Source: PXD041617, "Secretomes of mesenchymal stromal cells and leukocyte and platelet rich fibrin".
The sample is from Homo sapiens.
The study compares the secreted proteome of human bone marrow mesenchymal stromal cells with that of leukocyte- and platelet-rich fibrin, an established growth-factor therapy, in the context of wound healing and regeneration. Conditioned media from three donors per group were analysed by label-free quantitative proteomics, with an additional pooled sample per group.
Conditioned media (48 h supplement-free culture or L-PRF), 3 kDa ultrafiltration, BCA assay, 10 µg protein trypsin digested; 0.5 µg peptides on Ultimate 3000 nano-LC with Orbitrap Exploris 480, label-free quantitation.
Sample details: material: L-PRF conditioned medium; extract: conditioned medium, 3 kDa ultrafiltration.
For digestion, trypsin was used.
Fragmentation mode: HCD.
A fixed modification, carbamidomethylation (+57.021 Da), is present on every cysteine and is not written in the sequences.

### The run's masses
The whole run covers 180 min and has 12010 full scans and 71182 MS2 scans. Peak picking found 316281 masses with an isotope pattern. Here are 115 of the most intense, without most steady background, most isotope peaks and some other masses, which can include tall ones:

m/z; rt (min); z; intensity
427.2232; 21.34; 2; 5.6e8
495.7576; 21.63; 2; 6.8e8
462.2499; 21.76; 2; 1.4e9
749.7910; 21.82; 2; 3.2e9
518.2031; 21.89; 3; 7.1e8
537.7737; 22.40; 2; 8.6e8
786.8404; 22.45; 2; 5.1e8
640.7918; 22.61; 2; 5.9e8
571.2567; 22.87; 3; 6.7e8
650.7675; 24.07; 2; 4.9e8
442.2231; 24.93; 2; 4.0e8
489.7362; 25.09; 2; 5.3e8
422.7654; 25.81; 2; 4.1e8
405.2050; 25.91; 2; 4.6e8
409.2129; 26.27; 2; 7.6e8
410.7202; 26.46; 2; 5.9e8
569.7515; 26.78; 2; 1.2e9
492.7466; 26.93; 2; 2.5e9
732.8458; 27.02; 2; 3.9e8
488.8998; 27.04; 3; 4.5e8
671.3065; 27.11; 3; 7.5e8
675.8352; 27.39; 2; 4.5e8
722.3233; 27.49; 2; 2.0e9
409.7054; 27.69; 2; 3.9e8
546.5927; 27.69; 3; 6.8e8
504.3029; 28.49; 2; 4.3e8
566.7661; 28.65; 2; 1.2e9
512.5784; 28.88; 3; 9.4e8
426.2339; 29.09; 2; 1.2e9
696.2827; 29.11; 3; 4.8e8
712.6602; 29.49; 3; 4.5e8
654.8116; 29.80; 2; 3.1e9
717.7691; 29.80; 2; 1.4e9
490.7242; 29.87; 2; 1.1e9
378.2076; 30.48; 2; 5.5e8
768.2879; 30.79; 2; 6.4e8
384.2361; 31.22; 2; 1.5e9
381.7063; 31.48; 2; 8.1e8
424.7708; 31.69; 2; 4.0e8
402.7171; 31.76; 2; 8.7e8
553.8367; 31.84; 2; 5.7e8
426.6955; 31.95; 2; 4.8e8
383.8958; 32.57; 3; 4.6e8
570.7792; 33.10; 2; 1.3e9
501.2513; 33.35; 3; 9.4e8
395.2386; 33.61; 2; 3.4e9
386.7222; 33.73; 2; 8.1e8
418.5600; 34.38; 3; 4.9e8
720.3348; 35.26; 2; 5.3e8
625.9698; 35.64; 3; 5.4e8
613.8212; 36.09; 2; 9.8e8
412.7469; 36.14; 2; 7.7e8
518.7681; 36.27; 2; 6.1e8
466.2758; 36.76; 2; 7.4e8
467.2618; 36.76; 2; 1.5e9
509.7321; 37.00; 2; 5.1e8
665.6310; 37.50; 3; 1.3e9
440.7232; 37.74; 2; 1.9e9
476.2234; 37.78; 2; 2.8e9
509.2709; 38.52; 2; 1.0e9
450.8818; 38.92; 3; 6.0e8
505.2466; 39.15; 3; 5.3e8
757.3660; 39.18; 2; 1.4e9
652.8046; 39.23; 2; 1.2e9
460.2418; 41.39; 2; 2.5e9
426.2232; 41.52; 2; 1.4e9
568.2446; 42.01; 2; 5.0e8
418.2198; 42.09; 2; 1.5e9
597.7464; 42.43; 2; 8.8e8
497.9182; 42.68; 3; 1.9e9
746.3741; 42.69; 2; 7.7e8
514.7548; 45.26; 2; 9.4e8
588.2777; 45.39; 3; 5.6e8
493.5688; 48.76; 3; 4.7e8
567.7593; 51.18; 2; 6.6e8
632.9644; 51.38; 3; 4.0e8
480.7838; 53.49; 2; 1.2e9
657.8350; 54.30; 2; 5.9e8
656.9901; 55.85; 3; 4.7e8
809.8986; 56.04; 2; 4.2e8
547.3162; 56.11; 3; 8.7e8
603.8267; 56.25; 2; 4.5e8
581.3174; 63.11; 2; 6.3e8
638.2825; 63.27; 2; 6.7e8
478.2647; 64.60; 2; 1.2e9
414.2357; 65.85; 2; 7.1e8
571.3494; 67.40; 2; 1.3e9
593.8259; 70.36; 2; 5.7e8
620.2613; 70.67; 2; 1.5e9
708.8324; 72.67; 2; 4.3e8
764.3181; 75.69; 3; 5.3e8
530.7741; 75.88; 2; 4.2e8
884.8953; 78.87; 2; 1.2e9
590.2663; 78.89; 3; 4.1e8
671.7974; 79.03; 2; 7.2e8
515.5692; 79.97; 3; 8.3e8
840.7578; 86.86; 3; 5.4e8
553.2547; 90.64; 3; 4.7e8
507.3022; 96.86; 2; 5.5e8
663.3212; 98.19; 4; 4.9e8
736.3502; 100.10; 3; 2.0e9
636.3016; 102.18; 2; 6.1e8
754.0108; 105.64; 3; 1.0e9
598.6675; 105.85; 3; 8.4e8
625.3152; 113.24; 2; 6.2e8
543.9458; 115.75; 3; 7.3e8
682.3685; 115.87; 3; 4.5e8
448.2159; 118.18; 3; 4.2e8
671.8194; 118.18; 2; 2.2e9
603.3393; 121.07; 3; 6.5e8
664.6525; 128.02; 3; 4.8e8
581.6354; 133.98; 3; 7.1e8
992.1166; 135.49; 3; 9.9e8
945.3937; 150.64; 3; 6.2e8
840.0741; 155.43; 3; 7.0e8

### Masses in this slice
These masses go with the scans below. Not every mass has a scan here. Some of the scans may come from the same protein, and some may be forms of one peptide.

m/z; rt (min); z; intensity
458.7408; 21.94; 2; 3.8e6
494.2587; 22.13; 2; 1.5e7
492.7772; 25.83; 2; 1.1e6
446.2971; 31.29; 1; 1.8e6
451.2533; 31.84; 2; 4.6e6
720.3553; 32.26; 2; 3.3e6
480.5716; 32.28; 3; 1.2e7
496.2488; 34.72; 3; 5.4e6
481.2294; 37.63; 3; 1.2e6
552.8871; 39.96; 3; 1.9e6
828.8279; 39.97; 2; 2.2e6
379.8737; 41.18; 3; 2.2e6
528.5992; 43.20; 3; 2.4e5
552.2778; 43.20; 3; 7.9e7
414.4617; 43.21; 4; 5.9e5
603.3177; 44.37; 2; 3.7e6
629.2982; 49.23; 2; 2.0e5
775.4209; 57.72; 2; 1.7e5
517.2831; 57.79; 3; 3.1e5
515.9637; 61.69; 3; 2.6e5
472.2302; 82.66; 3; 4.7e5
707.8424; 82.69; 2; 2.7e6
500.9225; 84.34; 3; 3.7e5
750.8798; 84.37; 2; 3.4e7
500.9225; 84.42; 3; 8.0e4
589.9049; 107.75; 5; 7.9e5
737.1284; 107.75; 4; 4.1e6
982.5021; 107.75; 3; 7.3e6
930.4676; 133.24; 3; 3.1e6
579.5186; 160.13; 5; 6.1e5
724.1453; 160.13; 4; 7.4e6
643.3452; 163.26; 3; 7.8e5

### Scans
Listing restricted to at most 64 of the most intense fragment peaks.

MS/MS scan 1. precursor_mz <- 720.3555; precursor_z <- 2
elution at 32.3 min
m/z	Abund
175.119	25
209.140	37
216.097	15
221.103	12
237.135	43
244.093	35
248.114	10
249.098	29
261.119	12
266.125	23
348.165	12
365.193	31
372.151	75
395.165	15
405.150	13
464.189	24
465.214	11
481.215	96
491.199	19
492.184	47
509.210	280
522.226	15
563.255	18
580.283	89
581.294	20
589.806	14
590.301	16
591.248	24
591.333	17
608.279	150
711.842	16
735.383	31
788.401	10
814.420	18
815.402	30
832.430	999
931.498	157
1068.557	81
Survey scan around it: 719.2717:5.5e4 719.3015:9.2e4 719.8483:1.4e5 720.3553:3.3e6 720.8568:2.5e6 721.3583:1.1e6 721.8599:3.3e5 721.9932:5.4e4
Interpreted peaks: y1 at 175.119, y7 at 735.383, y8 at 832.430, y9 at 931.498, y10 at 1068.557, b2 at 244.093, b3 at 372.151, b4 at 509.210, b5 at 608.279, y8-H2O at 814.420, y8-NH3 at 815.402, y11-H2O(2+) at 589.806, y11-NH3(2+) at 590.301, b4-H2O at 491.199, b4-NH3 at 492.184, b5-NH3 at 591.248, a2 at 216.097, a4 at 481.215, a5 at 580.283, precursor-NH3(2+) at 711.842, internal HV-CO at 209.140, internal HV at 237.135, internal QH at 266.125, internal QHV at 365.193, internal EQH at 395.165
Best candidate: NEQHVPGSPFTAR (99%)
From: Filamin-A (FLNA, P21333)

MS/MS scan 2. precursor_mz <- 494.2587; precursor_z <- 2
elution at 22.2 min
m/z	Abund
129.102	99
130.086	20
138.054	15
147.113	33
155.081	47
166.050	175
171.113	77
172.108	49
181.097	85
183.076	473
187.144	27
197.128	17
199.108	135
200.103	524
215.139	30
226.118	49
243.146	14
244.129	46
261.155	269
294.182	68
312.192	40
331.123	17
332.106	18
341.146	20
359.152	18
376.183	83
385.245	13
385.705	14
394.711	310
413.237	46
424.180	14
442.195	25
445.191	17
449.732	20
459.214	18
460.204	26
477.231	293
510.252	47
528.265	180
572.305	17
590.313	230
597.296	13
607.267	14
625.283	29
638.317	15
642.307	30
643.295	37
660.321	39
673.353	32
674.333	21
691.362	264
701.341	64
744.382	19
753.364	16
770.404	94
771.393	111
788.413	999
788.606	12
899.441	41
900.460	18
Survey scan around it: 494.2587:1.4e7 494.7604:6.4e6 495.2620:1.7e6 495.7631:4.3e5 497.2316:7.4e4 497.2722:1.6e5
Interpreted peaks: y1 at 147.113, y2 at 261.155, y3 at 376.183, y4 at 477.231, y5 at 590.313, y6 at 691.362, y7 at 788.413, y7(2+) at 394.711, b2 at 200.103, y1-H2O at 129.102, y1-NH3 at 130.086, y2-H2O at 243.146, y2-NH3 at 244.129, y3-NH3 at 359.152, y4-NH3 at 460.204, y5-H2O at 572.305, y6-H2O at 673.353, y6-NH3 at 674.333, y7-H2O at 770.404, y7-NH3 at 771.393, y7-H2O(2+) at 385.705, y8-NH3 at 899.441, y8-H2O(2+) at 449.732, b2-NH3 at 183.076, a2 at 172.108, internal PT-CO at 171.113, internal PT-H2O at 181.097, internal TI-CO at 187.144, internal TI-H2O at 197.128, internal PT at 199.108, internal TI at 215.139, internal QP at 226.118, internal PTI-H2O at 294.182, internal PTI at 312.192, internal TDN at 331.123, internal PTIT at 413.237, internal PTITD at 528.265, internal PTITDN at 642.307
Best candidate: AQPTITDNK (99%)
From: Filamin-A (FLNA, P21333)

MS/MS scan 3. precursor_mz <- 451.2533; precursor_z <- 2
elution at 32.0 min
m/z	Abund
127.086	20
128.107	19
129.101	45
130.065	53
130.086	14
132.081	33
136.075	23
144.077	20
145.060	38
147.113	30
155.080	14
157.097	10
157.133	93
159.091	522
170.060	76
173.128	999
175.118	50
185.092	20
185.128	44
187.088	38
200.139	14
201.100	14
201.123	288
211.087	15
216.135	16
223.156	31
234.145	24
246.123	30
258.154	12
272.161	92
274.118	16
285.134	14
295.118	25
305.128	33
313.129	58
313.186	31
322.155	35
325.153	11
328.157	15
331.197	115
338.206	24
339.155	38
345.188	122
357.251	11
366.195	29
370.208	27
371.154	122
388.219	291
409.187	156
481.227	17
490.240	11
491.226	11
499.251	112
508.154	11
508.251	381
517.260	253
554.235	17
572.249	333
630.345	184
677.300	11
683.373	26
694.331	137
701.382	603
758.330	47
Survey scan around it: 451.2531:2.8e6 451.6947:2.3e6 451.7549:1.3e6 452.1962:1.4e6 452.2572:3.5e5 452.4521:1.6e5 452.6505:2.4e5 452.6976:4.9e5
Interpreted peaks: y1 at 147.113, y2 at 234.145, y3 at 331.197, y4 at 388.219, y5 at 517.260, y6 at 630.345, y7 at 701.382, b2 at 201.123, b3 at 272.161, y1-H2O at 129.101, y1-NH3 at 130.086, y2-H2O at 216.135, y3-H2O at 313.186, y4-H2O at 370.208, y5-H2O at 499.251, y7-H2O at 683.373, a2 at 173.128, internal GP-CO at 127.086, internal GP at 155.080, internal PS-CO at 157.097, internal LA-CO at 157.133, internal PS at 185.092, internal LA at 185.128, internal EGPS at 371.154
Best candidate: SLAIEGPSK (99%)
From: Filamin-A (FLNA, P21333)

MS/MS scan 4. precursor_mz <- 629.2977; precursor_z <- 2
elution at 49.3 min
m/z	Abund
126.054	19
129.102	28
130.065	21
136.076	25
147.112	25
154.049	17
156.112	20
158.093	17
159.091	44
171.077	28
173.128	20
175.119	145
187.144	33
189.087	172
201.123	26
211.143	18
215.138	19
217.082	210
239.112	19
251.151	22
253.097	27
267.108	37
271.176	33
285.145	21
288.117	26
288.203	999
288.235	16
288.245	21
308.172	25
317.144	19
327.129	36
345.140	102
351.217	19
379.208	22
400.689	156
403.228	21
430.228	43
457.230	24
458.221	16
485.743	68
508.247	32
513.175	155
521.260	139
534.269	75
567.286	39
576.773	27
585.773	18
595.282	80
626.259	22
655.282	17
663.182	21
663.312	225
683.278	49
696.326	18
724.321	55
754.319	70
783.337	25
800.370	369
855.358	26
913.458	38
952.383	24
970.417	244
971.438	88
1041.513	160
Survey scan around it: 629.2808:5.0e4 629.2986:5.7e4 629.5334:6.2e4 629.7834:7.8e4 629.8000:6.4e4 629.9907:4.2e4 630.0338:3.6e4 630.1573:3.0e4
Interpreted peaks: y1 at 175.119, y2 at 288.203, y3 at 403.228, y4 at 534.269, y5 at 663.312, y6 at 800.370, y6(2+) at 400.689, y7 at 913.458, y7(2+) at 457.230, y8(2+) at 485.743, y9 at 1041.513, y9(2+) at 521.260, b2 at 217.082, b3 at 288.117, b4 at 345.140, b5 at 458.221, b6 at 595.282, b7 at 724.321, b8 at 855.358, y1-NH3 at 158.093, y2-NH3 at 271.176, y6-NH3 at 783.337, y10-H2O(2+) at 576.773, b4-H2O at 327.129, b9-H2O at 952.383, a2 at 189.087, a4 at 317.144, a5 at 430.228, a6 at 567.286, a7 at 696.326, internal HE-CO at 239.112, internal LH at 251.151, internal HE at 267.108, internal GLH at 308.172, internal AGLH at 379.208, internal HEMD at 513.175
Best candidate: SEAGLHEMDIR (99%)
From: Filamin-A (FLNA, P21333)

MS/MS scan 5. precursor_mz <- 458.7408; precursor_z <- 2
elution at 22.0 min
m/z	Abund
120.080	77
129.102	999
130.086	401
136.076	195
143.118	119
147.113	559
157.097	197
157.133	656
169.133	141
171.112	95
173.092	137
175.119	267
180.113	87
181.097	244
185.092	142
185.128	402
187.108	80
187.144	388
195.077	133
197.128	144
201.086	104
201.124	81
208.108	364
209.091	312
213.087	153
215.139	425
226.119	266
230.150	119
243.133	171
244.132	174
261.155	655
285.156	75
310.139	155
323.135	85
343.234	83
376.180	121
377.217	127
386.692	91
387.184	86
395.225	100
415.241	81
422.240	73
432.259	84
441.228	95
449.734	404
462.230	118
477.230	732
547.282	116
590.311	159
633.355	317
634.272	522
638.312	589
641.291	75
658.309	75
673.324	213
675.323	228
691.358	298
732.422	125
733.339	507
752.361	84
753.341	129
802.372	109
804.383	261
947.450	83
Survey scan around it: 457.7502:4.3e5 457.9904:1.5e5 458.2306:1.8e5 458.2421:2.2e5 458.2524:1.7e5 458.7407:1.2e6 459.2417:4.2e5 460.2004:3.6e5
Relative to scan 2, the neutral mass is about 71.04 Da lighter. Shared peaks include scan 2's y1, y2, y3, y4, y5 and y6.
Interpreted peaks: y1 at 147.113, y2 at 261.155, y3 at 376.180, y4 at 477.230, y5 at 590.311, y6 at 691.358, b2 at 226.119, y1-H2O at 129.102, y1-NH3 at 130.086, y2-NH3 at 244.132, b2-H2O at 208.108, b2-NH3 at 209.091, b3-NH3 at 310.139, b4-H2O at 422.240, b6-H2O at 638.312, b7-H2O at 752.361, b7-NH3 at 753.341, precursor-H2O(2+) at 449.734
Best candidate: QPTITDNK (99%)
From: Filamin-A (FLNA, P21333)

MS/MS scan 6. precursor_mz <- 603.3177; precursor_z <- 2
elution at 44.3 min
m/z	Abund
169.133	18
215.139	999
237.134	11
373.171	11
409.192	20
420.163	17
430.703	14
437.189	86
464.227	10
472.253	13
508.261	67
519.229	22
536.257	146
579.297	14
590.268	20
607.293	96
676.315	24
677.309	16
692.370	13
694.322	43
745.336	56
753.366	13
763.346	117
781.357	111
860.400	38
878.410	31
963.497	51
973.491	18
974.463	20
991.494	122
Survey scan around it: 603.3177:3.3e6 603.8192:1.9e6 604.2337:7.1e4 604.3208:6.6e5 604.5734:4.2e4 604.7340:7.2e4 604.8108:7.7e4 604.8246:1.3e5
Interpreted peaks: y2 at 215.139, b4 at 437.189, b5 at 536.257, b6 at 607.293, b7 at 694.322, b8 at 781.357, b9 at 878.410, b10 at 991.494, b4-NH3 at 420.163, b5-NH3 at 519.229, b6-NH3 at 590.268, b7-H2O at 676.315, b8-H2O at 763.346, b9-H2O at 860.400, b9-H2O(2+) at 430.703, b10-H2O at 973.491, b10-NH3 at 974.463, a4 at 409.192, a5 at 508.261, a6 at 579.297, a8 at 753.366, a10 at 963.497, internal HV at 237.134
Best candidate: NGQHVASSPIPV (99%)
From: Filamin-A (FLNA, P21333)

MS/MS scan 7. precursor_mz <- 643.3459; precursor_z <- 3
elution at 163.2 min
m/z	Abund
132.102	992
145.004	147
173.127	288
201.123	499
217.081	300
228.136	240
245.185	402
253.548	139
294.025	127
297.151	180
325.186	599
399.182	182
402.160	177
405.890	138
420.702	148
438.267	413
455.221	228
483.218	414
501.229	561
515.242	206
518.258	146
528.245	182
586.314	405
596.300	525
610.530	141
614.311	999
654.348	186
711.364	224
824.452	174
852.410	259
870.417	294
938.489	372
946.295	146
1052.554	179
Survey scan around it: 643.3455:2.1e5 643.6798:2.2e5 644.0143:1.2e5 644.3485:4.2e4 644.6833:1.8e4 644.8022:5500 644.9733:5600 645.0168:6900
Interpreted peaks: y1 at 132.102, y2 at 245.185, b6 at 501.229, b7 at 614.311, b8 at 711.364, b9 at 824.452, b10 at 938.489, b4-H2O at 297.151, b6-H2O at 483.218, b7-H2O at 596.300, a7 at 586.314, internal IS-CO at 173.127, internal IS at 201.123, internal SE at 217.081, internal IN at 228.136, internal PIN at 325.186, internal IPIN at 438.267, internal PINISE at 654.348
Best candidate: VGSAADIPINISETDLSLL (90%)
From: Filamin-A (FLNA, P21333)

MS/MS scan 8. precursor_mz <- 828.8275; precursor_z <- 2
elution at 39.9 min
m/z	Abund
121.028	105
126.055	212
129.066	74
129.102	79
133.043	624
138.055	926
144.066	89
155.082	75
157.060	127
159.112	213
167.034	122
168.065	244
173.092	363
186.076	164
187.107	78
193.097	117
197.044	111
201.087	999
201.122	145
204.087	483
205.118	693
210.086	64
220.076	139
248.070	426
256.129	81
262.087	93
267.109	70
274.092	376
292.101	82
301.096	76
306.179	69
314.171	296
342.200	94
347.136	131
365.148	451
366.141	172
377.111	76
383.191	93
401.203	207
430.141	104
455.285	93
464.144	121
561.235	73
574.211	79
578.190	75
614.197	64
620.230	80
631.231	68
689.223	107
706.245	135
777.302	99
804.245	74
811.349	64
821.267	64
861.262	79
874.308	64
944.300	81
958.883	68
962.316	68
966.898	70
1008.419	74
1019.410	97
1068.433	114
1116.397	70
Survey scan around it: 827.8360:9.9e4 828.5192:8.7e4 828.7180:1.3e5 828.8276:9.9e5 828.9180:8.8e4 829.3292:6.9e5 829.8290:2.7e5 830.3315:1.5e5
Interpreted peaks: y2 at 205.118, y3 at 365.148, b2 at 201.087, b3 at 314.171, b4 at 401.203, b5 at 561.235, b7 at 777.302, b9 at 1019.410, y2-H2O at 187.107, y3-H2O at 347.136, y6-H2O at 620.230, b4-H2O at 383.191, a2 at 173.092, internal CTD at 377.111, internal SCTD at 464.144, immonium C(cam) at 133.043
Best candidate: AEISCTDNQDGTCSV (99%)
From: Filamin-A (FLNA, P21333)

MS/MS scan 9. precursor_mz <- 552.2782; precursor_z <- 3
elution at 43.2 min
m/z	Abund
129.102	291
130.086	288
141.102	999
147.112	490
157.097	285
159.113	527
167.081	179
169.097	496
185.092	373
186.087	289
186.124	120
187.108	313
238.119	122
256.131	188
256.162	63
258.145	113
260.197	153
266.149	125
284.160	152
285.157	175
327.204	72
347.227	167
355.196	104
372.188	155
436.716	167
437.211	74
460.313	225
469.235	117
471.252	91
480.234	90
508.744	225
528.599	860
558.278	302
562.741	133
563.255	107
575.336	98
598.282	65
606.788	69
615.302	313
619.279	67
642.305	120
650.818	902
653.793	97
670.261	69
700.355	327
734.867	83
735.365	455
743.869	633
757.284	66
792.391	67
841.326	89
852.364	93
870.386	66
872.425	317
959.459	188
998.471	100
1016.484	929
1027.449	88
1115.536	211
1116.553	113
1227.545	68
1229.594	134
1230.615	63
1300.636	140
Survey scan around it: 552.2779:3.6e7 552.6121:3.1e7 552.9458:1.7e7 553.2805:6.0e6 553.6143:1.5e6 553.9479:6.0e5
Interpreted peaks: y1 at 147.112, y2 at 260.197, y3 at 347.227, y4 at 460.313, y5 at 575.336, y6 at 735.365, y7 at 872.425, y7(2+) at 436.716, y8 at 959.459, y8(2+) at 480.234, y9 at 1016.484, y9(2+) at 508.744, y10 at 1115.536, y10(2+) at 558.278, y11 at 1229.594, y11(2+) at 615.302, y12 at 1300.636, y12(2+) at 650.818, y13(2+) at 700.355, y14(2+) at 743.869, y15(2+) at 792.391, y15(3+) at 528.599, b2 at 169.097, b3 at 256.131, b4 at 355.196, y1-H2O at 129.102, y1-NH3 at 130.086, y9-H2O at 998.471, y11-NH3(2+) at 606.788, y12-NH3(2+) at 642.305, y14-H2O(2+) at 734.867, b3-H2O at 238.119, a2 at 141.102, a4 at 327.204, internal VG at 157.097, internal SV-CO at 159.113, internal PS-H2O at 167.081, internal PS at 185.092, internal AN at 186.087, internal SV at 187.108, internal SVA at 258.145, internal PSV-H2O at 266.149, internal PSV at 284.160, internal VAN at 285.157, internal SVAN at 372.188
Best candidate: APSVANVGSHCDLSLK (99%)
From: Filamin-A (FLNA, P21333)

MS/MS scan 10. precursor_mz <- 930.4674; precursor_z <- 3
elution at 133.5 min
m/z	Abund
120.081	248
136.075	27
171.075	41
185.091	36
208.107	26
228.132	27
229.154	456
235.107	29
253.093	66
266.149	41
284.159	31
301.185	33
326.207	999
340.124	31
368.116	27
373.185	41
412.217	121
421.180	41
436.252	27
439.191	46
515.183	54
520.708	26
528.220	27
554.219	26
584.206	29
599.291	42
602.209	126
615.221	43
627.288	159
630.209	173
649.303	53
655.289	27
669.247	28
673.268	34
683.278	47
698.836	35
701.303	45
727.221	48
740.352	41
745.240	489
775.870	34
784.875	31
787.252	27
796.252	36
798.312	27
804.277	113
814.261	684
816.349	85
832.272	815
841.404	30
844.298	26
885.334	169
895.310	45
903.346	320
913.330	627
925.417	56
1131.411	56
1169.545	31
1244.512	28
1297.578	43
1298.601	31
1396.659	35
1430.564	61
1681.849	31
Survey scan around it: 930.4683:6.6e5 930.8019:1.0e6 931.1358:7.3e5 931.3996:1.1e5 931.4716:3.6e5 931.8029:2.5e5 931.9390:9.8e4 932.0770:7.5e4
Interpreted peaks: y2 at 229.154, y3 at 326.207, b5 at 528.220, b6 at 627.288, b9 at 925.417, b11 at 1169.545, b12 at 1297.578, b12(2+) at 649.303, b13 at 1396.659, b13(2+) at 698.836, b15(2+) at 784.875, b16 at 1681.849, y4-H2O at 436.252, b14-H2O(2+) at 740.352, b15-H2O(2+) at 775.870, a6 at 599.291, internal PSV-H2O at 266.149, internal PSV at 284.159, internal PFQ at 373.185, internal QPSV at 412.217, immonium F at 120.081
Best candidate: FGGEHVPNSPFQVTALAGDQPSVQPPL (90%)
From: Filamin-A (FLNA, P21333)

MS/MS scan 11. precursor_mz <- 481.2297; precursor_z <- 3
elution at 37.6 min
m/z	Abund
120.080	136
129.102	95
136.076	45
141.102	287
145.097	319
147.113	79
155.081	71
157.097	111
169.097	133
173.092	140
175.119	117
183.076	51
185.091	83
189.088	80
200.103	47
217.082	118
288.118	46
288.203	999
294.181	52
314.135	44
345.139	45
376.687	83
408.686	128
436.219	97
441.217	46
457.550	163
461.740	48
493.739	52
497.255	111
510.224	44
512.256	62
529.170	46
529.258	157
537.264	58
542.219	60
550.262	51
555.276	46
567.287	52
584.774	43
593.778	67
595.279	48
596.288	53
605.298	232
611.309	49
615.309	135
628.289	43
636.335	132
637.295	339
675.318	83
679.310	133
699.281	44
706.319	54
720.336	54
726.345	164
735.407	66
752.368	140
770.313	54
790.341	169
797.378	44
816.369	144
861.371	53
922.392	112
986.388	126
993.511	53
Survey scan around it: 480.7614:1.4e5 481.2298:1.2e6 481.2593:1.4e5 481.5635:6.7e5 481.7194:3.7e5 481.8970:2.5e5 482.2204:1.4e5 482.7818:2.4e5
Interpreted peaks: y1 at 175.119, y2 at 288.203, y4 at 550.262, y5 at 679.310, y6 at 816.369, y6(2+) at 408.686, y8(2+) at 493.739, y9(2+) at 529.258, y10(2+) at 593.778, y11(2+) at 637.295, y12(3+) at 457.550, b2 at 169.097, y5-CH4SO at 615.309, y6-CH4SO at 752.368, y6-CH4SO(2+) at 376.687, y8-CH4SO(2+) at 461.740, y9-CH4SO at 993.511, y9-CH4SO(2+) at 497.255, y10-H2O(2+) at 584.774, y11-CH4SO(2+) at 605.298, y11-H2O(2+) at 628.289, a2 at 141.102, internal SEA at 288.118, internal PSE at 314.135, internal SEAG at 345.139, internal HEM[Oxidation]D at 529.170, internal PSEAGL at 555.276
Best candidate: APSEAGLHEM[Oxidation]DIR (99%)
From: Filamin-A (FLNA, P21333)

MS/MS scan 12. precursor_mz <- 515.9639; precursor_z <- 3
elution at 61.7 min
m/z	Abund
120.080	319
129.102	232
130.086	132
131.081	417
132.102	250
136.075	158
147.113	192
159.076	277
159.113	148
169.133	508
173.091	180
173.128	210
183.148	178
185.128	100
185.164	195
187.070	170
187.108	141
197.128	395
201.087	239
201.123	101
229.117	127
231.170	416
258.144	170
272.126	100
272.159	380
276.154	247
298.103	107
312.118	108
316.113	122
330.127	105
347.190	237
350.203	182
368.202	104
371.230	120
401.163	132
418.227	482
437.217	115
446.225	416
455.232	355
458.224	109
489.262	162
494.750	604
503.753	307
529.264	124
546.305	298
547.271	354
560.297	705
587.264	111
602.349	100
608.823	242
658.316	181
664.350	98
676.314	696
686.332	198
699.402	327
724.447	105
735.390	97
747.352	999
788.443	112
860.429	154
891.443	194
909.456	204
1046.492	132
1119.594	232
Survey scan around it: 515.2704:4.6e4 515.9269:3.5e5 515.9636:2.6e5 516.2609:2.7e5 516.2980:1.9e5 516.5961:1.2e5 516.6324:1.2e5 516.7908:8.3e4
Interpreted peaks: y1 at 132.102, y2 at 231.170, y7 at 724.447, b6 at 664.350, b7 at 735.390, b7(2+) at 368.202, b9 at 909.456, b9(2+) at 455.232, b10(2+) at 503.753, b11 at 1119.594, b11(2+) at 560.297, b12(2+) at 608.823, b5-H2O at 547.271, b9-H2O at 891.443, b9-H2O(2+) at 446.225, b10-H2O(2+) at 494.750, internal VAS at 258.144, internal SSP at 272.126
Best candidate: KNGQHVASSPIPVVI (99%)
From: Filamin-A (FLNA, P21333)

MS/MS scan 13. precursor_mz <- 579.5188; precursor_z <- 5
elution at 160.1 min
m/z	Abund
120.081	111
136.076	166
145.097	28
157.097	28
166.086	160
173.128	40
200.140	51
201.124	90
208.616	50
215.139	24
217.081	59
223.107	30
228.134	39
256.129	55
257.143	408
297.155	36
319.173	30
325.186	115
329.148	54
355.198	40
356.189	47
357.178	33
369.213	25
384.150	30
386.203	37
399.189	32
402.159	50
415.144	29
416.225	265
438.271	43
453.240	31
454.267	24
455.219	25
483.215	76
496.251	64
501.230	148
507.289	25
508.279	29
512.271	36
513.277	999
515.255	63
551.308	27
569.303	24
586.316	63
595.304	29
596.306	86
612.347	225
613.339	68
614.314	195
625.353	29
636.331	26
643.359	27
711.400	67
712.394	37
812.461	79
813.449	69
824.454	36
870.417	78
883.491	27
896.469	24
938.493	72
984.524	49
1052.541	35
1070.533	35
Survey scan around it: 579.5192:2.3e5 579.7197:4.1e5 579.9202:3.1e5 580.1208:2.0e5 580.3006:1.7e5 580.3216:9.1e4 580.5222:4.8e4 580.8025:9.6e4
Compared with scan 7, this peptide measures about 965.54 Da heavier. The peaks in common include scan 7's b6, b7, b9 and b10.
Interpreted peaks: y3 at 319.173, y4 at 416.225, y4(2+) at 208.616, y5 at 513.277, y5(2+) at 257.143, y6 at 612.347, y8 at 812.461, y9 at 883.491, b2 at 157.097, b5 at 386.203, b6 at 501.230, b7 at 614.314, b9 at 824.454, b10 at 938.493, y5-NH3 at 496.251, b4-H2O at 297.155, b6-H2O at 483.215, b7-H2O at 596.306, a7 at 586.316, internal IS-CO at 173.128, internal IN-CO at 200.140, internal IS at 201.124, internal LT at 215.139, internal SE at 217.081, internal IN at 228.134, internal PIN at 325.186, internal IPIN at 438.271
Best candidate: VGSAADIPINISETDLSLLTATVVPPSGR (90%)
From: Filamin-A (FLNA, P21333)

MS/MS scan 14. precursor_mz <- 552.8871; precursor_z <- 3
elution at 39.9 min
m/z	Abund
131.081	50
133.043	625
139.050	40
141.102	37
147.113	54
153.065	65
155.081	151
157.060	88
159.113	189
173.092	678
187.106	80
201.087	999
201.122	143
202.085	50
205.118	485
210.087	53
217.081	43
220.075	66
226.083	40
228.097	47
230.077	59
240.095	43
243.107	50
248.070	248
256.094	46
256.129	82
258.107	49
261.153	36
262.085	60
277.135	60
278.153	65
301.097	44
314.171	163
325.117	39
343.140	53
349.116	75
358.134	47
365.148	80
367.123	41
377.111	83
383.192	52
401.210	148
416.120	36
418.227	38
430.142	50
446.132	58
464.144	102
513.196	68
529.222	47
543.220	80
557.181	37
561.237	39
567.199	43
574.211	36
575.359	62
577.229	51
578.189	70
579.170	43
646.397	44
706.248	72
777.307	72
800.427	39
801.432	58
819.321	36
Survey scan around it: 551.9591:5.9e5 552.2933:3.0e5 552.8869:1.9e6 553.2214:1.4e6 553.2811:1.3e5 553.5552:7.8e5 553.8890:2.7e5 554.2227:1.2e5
The same neutral mass as scan 8, in a different charge state and at about the same time. The peaks in common include that scan's b2, b3, b5, b7, y2 and y3.
Interpreted peaks: y2 at 205.118, y3 at 365.148, b2 at 201.087, b3 at 314.171, b5 at 561.237, b7 at 777.307, y2-H2O at 187.106, b4-H2O at 383.192, b5-H2O at 543.220, a2 at 173.092, internal IS at 201.122, internal TD at 217.081, internal SC-CO at 220.075, internal DN at 230.077, internal NQ at 243.107, internal SC at 248.070, internal CT at 262.085, internal SCT at 349.116, internal DNQ at 358.134, internal CTD at 377.111, internal SCTD at 464.144, immonium C(cam) at 133.043
Best candidate: AEISCTDNQDGTCSV (99%)
From: Filamin-A (FLNA, P21333)

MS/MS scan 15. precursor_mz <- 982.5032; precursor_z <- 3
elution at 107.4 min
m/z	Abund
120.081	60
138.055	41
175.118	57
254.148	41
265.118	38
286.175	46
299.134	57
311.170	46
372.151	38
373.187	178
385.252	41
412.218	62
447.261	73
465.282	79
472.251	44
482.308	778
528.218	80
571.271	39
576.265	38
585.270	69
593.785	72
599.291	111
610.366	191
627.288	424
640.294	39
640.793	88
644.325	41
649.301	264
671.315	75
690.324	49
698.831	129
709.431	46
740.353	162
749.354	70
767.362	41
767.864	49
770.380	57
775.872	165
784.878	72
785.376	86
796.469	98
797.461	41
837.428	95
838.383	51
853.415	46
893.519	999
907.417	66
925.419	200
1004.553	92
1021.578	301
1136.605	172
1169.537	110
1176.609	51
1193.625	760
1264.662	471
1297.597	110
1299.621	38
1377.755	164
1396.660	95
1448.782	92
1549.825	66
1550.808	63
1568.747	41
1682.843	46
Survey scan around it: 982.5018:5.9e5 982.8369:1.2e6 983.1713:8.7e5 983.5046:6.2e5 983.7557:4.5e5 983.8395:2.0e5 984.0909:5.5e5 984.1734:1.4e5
Relative to scan 10, this peptide measures about 156.11 Da heavier. Recurring here: scan 10's b6, b9, b11, b12, b12(2+), b13, b13(2+) and b15(2+). Shifted by that mass: scan 10's y2 to 385.252 (y3 here), y3 to 482.308 (y4 here).
Interpreted peaks: y1 at 175.118, y3 at 385.252, y4 at 482.308, y5 at 610.366, y6 at 709.431, y7 at 796.469, y8 at 893.519, y8(2+) at 447.261, y9 at 1021.578, y10 at 1136.605, y11 at 1193.625, y12 at 1264.662, y13 at 1377.755, y14 at 1448.782, y15 at 1549.825, b5 at 528.218, b6 at 627.288, b8 at 838.383, b9 at 925.419, b11 at 1169.537, b11(2+) at 585.270, b12 at 1297.597, b12(2+) at 649.301, b13 at 1396.660, b13(2+) at 698.831, b14(2+) at 749.354, b15 at 1568.747, b15(2+) at 784.878, y4-NH3 at 465.282, y9-NH3 at 1004.553, y11-NH3 at 1176.609, b11-H2O(2+) at 576.265, b12-H2O(2+) at 640.294, b12-NH3(2+) at 640.793, b13-NH3(2+) at 690.324, b14-H2O(2+) at 740.353, b15-H2O(2+) at 775.872, a6 at 599.291, internal TAL at 286.175, internal PNS at 299.134, internal VPN at 311.170, internal AGDQ at 372.151, internal PFQ at 373.187, internal QPSV at 412.218, internal PNSPFQ at 671.315, immonium F at 120.081, b15(2+) M+1 at 785.376
Best candidate: FGGEHVPNSPFQVTALAGDQPSVQPPLR (99%)
From: Filamin-A (FLNA, P21333)

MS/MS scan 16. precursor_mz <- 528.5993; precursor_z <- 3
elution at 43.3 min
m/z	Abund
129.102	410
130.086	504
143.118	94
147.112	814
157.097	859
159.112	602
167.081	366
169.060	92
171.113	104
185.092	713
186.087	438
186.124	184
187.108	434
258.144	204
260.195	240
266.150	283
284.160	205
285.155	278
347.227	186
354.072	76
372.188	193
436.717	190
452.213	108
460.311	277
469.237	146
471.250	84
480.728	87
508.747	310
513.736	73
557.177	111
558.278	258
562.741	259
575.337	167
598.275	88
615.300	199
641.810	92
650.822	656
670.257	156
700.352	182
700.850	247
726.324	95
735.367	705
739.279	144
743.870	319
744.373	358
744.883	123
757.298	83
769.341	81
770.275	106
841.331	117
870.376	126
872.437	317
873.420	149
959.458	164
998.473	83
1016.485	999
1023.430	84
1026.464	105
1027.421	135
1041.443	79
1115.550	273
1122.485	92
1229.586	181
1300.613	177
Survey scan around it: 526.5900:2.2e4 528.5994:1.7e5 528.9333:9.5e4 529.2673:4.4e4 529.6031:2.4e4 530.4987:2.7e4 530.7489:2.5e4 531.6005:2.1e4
Relative to scan 9, the neutral mass is about 71.04 Da lighter. The two peak together, so the shorter may have broken off the longer in the ion source. The peaks in common include that scan's y10, y10(2+), y11, y11(2+), y12, y12(2+), y13(2+) and y14(2+). Shifted by that mass: that scan's b3 to 185.092 (b2 here), b4 to 284.160 (b3 here).
Interpreted peaks: y1 at 147.112, y2 at 260.195, y3 at 347.227, y4 at 460.311, y5 at 575.337, y6 at 735.367, y7 at 872.437, y7(2+) at 436.717, y8 at 959.458, y9 at 1016.485, y9(2+) at 508.747, y10 at 1115.550, y10(2+) at 558.278, y11 at 1229.586, y11(2+) at 615.300, y12 at 1300.613, y12(2+) at 650.822, y13(2+) at 700.352, y14(2+) at 743.870, b2 at 185.092, b3 at 284.160, b5 at 469.237, b11(2+) at 562.741, y1-H2O at 129.102, y1-NH3 at 130.086, y9-H2O at 998.473, y12-H2O(2+) at 641.810, b2-H2O at 167.081, b3-H2O at 266.150, b5-NH3 at 452.213, a2 at 157.097, internal VA-CO at 143.118, internal SV-CO at 159.112, internal VA at 171.113, internal AN at 186.087, internal SV at 187.108, internal SVA at 258.144, internal VAN at 285.155, internal SVAN at 372.188, y13(2+) M+1 at 700.850, y14(2+) M+1 at 744.373
Best candidate: PSVANVGSHCDLSLK (99%)
From: Filamin-A (FLNA, P21333)

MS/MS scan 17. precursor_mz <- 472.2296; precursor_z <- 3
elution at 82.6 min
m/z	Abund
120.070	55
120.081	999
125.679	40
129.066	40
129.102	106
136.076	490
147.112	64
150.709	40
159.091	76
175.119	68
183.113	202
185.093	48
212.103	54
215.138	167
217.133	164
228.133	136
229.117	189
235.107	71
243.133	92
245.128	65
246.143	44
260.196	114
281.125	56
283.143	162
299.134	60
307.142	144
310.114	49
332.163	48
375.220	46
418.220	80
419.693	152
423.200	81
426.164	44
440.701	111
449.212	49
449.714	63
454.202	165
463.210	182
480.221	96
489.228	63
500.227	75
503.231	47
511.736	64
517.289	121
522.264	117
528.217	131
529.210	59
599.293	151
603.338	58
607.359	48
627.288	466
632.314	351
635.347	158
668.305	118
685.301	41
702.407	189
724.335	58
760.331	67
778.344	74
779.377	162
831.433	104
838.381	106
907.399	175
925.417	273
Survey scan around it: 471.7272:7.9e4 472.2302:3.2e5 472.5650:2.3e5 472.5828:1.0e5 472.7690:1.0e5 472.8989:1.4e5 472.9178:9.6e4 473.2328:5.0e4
Relative to scan 10, this peptide measures about 1374.71 Da lighter. The peaks in common include scan 10's b5, b6 and b9.
Interpreted peaks: y2 at 246.143, b5 at 528.217, b6 at 627.288, b7 at 724.335, b8 at 838.381, b8(2+) at 419.693, b9 at 925.417, b9(2+) at 463.210, b10(2+) at 511.736, y2-H2O at 228.133, y2-NH3 at 229.117, b9-H2O at 907.399, b9-H2O(2+) at 454.202, b10-NH3(2+) at 503.231, a5 at 500.227, a6 at 599.293, internal PNS-H2O at 281.125, internal PNS at 299.134, immonium F at 120.081
Best candidate: FGGEHVPNSPFQV (99%)
From: Filamin-A (FLNA, P21333)

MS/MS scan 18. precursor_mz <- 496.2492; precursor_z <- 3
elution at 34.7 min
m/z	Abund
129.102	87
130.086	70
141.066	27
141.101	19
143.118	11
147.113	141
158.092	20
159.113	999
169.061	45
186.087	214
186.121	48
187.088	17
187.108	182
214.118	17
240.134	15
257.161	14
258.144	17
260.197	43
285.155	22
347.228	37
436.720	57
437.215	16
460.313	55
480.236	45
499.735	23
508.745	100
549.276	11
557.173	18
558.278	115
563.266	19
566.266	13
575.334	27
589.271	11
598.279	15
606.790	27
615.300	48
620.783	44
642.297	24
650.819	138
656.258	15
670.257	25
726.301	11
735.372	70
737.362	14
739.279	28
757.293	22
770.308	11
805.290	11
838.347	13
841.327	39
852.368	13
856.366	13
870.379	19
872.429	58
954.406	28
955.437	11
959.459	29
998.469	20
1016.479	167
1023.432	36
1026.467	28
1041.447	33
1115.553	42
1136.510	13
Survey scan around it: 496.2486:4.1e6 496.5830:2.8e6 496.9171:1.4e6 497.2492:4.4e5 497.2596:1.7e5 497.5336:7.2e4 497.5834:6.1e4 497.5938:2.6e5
Compared with scan 16, the neutral mass is about 97.05 Da lighter. Recurring here: that scan's y7, y7(2+), y8, y9, y9(2+), y10, y10(2+) and y12(2+). Moved by the same mass: scan 16's b3 to 187.108 (b2 here).
Interpreted peaks: y1 at 147.113, y2 at 260.197, y3 at 347.228, y4 at 460.313, y5 at 575.334, y6 at 735.372, y7 at 872.429, y7(2+) at 436.720, y8 at 959.459, y8(2+) at 480.236, y9 at 1016.479, y9(2+) at 508.745, y10 at 1115.553, y10(2+) at 558.278, y12(2+) at 650.819, b2 at 187.108, b3 at 258.144, y1-H2O at 129.102, y1-NH3 at 130.086, y9-H2O at 998.469, y9-H2O(2+) at 499.735, y10-H2O(2+) at 549.276, y11-NH3(2+) at 606.790, b3-H2O at 240.134, b7-NH3 at 598.279, a2 at 159.113, internal AN-CO at 158.092, internal AN at 186.087, internal NV at 214.118, internal VAN at 285.155
Best candidate: SVANVGSHCDLSLK (99%)
From: Filamin-A (FLNA, P21333)

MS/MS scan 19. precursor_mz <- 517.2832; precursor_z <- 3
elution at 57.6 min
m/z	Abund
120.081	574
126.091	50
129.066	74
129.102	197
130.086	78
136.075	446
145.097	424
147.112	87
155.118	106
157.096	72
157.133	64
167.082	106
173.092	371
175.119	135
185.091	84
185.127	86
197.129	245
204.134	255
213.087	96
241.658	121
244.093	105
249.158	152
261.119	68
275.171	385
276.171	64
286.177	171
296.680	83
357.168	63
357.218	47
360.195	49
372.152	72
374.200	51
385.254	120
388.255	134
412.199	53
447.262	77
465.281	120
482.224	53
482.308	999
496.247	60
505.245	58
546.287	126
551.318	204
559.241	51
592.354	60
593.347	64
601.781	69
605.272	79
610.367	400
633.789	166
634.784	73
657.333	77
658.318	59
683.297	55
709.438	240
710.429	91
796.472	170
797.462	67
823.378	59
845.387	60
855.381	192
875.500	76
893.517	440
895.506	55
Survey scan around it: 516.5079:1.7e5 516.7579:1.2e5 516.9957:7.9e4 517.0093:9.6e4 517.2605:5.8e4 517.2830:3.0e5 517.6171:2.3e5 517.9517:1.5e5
Relative to scan 15, this peptide measures about 1395.66 Da lighter. The peaks in common include that scan's y1, y3, y4, y5, y6, y7, y8 and y8(2+). Moved by the same mass: scan 15's b15 to 173.092 (b2 here).
Interpreted peaks: y1 at 175.119, y3 at 385.254, y4 at 482.308, y4(2+) at 241.658, y5 at 610.367, y6 at 709.438, y7 at 796.472, y8 at 893.517, y8(2+) at 447.262, b2 at 173.092, b3 at 286.177, b4 at 357.218, b7 at 657.333, y4-NH3 at 465.281, y5-NH3 at 593.347, y8-H2O at 875.500, a2 at 145.097, internal AG at 129.066, internal PS-CO at 157.096, internal AL-CO at 157.133, internal PS-H2O at 167.082, internal PS at 185.091, internal AL at 185.127, internal DQ at 244.093, internal AGDQ at 372.152
Best candidate: TALAGDQPSVQPPLR (99%)
From: Filamin-A (FLNA, P21333)

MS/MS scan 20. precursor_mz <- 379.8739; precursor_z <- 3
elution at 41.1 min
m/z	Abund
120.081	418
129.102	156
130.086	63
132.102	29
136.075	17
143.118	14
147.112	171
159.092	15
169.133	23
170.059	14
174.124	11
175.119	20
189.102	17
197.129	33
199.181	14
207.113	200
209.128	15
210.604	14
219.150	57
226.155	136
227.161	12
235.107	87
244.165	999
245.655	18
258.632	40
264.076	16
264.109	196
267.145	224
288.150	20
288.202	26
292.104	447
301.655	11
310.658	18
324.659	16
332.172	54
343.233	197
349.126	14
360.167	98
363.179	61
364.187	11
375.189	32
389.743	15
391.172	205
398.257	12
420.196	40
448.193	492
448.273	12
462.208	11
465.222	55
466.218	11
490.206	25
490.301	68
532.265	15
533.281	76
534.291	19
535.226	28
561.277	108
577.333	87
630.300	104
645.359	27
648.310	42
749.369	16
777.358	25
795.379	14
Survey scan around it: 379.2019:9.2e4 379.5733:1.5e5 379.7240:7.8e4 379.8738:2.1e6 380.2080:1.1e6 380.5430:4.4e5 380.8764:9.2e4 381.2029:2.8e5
Interpreted peaks: y1 at 147.112, y2 at 244.165, y3 at 343.233, y4 at 490.301, y4(2+) at 245.655, y5 at 577.333, b3 at 292.104, b4 at 391.172, b5 at 448.193, b6 at 561.277, b7 at 648.310, b7(2+) at 324.659, b8 at 795.379, y1-H2O at 129.102, y1-NH3 at 130.086, y2-H2O at 226.155, b7-H2O at 630.300, a3 at 264.109, a4 at 363.179, a5 at 420.196, a6 at 533.281, internal VP-CO at 169.133, internal VP at 197.129, internal SF-CO at 207.113, internal SF at 235.107, immonium F at 120.081
Best candidate: N[Ammonia-loss]GHVGISFVPK (70%); alternatively anything else (30%)
From: Filamin-A (FLNA, P21333), if the peptide is right

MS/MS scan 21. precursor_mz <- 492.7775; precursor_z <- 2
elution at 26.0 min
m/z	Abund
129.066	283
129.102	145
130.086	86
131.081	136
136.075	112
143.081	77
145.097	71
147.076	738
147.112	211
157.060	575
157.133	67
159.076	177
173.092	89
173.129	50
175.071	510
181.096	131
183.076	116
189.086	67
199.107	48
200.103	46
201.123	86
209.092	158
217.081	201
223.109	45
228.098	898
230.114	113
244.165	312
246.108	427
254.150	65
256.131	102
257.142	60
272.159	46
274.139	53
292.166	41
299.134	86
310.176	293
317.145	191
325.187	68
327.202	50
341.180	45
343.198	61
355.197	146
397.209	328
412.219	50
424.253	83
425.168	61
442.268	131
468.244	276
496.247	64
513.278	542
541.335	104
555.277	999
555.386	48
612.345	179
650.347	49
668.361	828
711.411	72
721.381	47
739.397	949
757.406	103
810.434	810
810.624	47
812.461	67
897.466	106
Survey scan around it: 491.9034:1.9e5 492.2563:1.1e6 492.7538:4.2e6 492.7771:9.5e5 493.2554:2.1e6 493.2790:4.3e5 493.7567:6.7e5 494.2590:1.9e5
Relative to scan 13, the neutral mass is about 1909.02 Da lighter. The peaks in common include that scan's y5, y5(2+), y6 and y8.
Interpreted peaks: y5 at 513.278, y5(2+) at 257.142, y6 at 612.345, y7 at 711.411, y8 at 812.461, b2 at 173.092, b3 at 274.139, b9 at 810.434, y5-NH3 at 496.247, b3-H2O at 256.131, b4-H2O at 355.197, a2 at 145.097
Best candidate: TATVVPPSGR (99%)
From: Filamin-A (FLNA, P21333)

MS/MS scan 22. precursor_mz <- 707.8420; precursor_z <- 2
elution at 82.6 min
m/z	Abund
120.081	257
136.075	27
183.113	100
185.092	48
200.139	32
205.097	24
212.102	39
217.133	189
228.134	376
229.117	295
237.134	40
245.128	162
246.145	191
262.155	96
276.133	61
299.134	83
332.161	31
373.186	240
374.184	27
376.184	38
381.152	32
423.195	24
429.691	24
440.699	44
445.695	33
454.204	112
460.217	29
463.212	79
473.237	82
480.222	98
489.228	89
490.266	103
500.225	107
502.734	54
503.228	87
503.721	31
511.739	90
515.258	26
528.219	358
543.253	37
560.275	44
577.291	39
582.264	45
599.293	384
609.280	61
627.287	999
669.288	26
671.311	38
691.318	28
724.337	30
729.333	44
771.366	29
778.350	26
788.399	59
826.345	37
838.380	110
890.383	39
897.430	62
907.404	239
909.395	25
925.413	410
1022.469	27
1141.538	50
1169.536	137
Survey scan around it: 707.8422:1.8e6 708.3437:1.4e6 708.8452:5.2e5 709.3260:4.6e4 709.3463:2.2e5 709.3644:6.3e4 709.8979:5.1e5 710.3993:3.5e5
Same neutral mass as scan 17, in a different charge state and at about the same time. Recurring here: that scan's b5, b6, b7, b8, b9, b9(2+), b10(2+) and y2.
Interpreted peaks: y2 at 246.145, y4 at 490.266, y5 at 577.291, y7 at 788.399, b2 at 205.097, b5 at 528.219, b6 at 627.287, b7 at 724.337, b8 at 838.380, b9 at 925.413, b9(2+) at 463.212, b10 at 1022.469, b10(2+) at 511.739, b11 at 1169.536, y2-H2O at 228.134, y2-NH3 at 229.117, y3-NH3 at 376.184, y4-NH3 at 473.237, y5-NH3 at 560.275, y7-NH3 at 771.366, b6-H2O at 609.280, b9-H2O at 907.404, b9-H2O(2+) at 454.204, b10-H2O(2+) at 502.734, b10-NH3(2+) at 503.228, a5 at 500.225, a6 at 599.293, a11 at 1141.538, internal SP at 185.092, internal PN at 212.102, internal PF-CO at 217.133, internal HV at 237.134, internal PF at 245.128, internal FQ at 276.133, internal PNS at 299.134, internal SPF at 332.161, internal PFQ at 373.186, internal GGEH at 381.152, internal GEHV at 423.195, internal SPFQ at 460.217, internal PNSPF at 543.253, internal PNSPFQ at 671.311, immonium F at 120.081
Best candidate: FGGEHVPNSPFQV (99%)
From: Filamin-A (FLNA, P21333)

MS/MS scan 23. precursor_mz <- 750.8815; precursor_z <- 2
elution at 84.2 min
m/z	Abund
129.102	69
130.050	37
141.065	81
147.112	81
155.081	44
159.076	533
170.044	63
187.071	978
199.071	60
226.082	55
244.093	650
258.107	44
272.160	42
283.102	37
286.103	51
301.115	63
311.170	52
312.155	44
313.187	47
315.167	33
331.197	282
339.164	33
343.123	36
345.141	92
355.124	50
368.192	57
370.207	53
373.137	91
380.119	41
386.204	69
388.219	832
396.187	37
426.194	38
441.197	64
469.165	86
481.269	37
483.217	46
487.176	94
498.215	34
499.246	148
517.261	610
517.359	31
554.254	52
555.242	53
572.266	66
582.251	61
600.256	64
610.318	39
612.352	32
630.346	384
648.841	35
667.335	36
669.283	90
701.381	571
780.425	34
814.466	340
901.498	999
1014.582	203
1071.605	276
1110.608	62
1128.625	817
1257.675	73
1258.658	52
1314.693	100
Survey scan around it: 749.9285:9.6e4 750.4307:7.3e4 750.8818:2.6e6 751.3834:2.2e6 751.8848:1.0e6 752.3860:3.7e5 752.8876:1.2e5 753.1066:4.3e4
Against scan 3, this peptide measures about 599.26 Da heavier. Shared peaks include that scan's y1, y3, y4, y5, y6 and y7.
Interpreted peaks: y1 at 147.112, y3 at 331.197, y4 at 388.219, y5 at 517.261, y6 at 630.346, y7 at 701.381, y8 at 814.466, y9 at 901.498, y10 at 1014.582, y11 at 1071.605, y12 at 1128.625, y13 at 1257.675, y14 at 1314.693, b2 at 187.071, b3 at 244.093, b4 at 373.137, b6 at 487.176, b7 at 600.256, y1-H2O at 129.102, y3-H2O at 313.187, y4-H2O at 370.207, y5-H2O at 499.246, y12-H2O at 1110.608, y14-H2O(2+) at 648.841, b3-H2O at 226.082, b4-H2O at 355.124, b6-H2O at 469.165, b7-H2O at 582.251, b8-H2O at 669.283, a2 at 159.076, a4 at 345.141, a7 at 572.266, internal GP at 155.081, internal AGE at 258.107, internal SLA at 272.160, internal GEGG at 301.115, internal GGLS at 315.167
Best candidate: DAGEGGLSLAIEGPSK (99%)
From: Filamin-A (FLNA, P21333)

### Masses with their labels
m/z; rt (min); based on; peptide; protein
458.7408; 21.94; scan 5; QPTITDNK; FLNA
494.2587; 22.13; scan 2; AQPTITDNK; FLNA
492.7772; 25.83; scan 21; TATVVPPSGR; FLNA
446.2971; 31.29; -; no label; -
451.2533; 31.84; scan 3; SLAIEGPSK; FLNA
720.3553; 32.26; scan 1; NEQHVPGSPFTAR; FLNA
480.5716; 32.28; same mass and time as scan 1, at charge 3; NEQHVPGSPFTAR; FLNA
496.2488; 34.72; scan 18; SVANVGSHCDLSLK; FLNA
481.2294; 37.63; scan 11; APSEAGLHEM[Oxidation]DIR; FLNA
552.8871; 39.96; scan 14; AEISCTDNQDGTCSV; FLNA
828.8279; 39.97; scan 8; AEISCTDNQDGTCSV; FLNA
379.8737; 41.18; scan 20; N[Ammonia-loss]GHVGISFVPK (uncertain); FLNA, if the peptide is right
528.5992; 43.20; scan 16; PSVANVGSHCDLSLK; FLNA
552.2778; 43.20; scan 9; APSVANVGSHCDLSLK; FLNA
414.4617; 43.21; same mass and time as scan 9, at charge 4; APSVANVGSHCDLSLK; FLNA
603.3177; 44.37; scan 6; NGQHVASSPIPV; FLNA
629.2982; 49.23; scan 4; SEAGLHEMDIR; FLNA
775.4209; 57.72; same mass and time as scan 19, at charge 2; TALAGDQPSVQPPLR; FLNA
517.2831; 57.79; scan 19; TALAGDQPSVQPPLR; FLNA
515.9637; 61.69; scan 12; KNGQHVASSPIPVVI; FLNA
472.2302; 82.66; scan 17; FGGEHVPNSPFQV; FLNA
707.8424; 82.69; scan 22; FGGEHVPNSPFQV; FLNA
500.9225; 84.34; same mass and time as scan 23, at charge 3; DAGEGGLSLAIEGPSK; FLNA
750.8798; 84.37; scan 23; DAGEGGLSLAIEGPSK; FLNA
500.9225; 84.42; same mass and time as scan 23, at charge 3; DAGEGGLSLAIEGPSK; FLNA
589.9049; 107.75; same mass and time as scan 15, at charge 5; FGGEHVPNSPFQVTALAGDQPSVQPPLR; FLNA
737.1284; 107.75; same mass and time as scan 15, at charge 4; FGGEHVPNSPFQVTALAGDQPSVQPPLR; FLNA
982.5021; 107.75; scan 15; FGGEHVPNSPFQVTALAGDQPSVQPPLR; FLNA
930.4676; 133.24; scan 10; FGGEHVPNSPFQVTALAGDQPSVQPPL; FLNA
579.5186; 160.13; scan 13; VGSAADIPINISETDLSLLTATVVPPSGR; FLNA
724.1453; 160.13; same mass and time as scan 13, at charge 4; VGSAADIPINISETDLSLLTATVVPPSGR; FLNA
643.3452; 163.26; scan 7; VGSAADIPINISETDLSLL; FLNA

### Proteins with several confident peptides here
- Scans 1, 2, 3, 4, 5, 6, 7, 8, 9, 10, 11, 12, 13, 14, 15, 16, 17, 18, 19, 21, 22 and 23: 20 peptides of Filamin-A (FLNA, P21333). These scans cover residues 1726-1753, 1816-1824, 1833-1845, 1892-1922, 1939-1951, 1965-1993, 2025-2039 and 2150-2165 of its 2647 residues. Scan 20 may belong here too.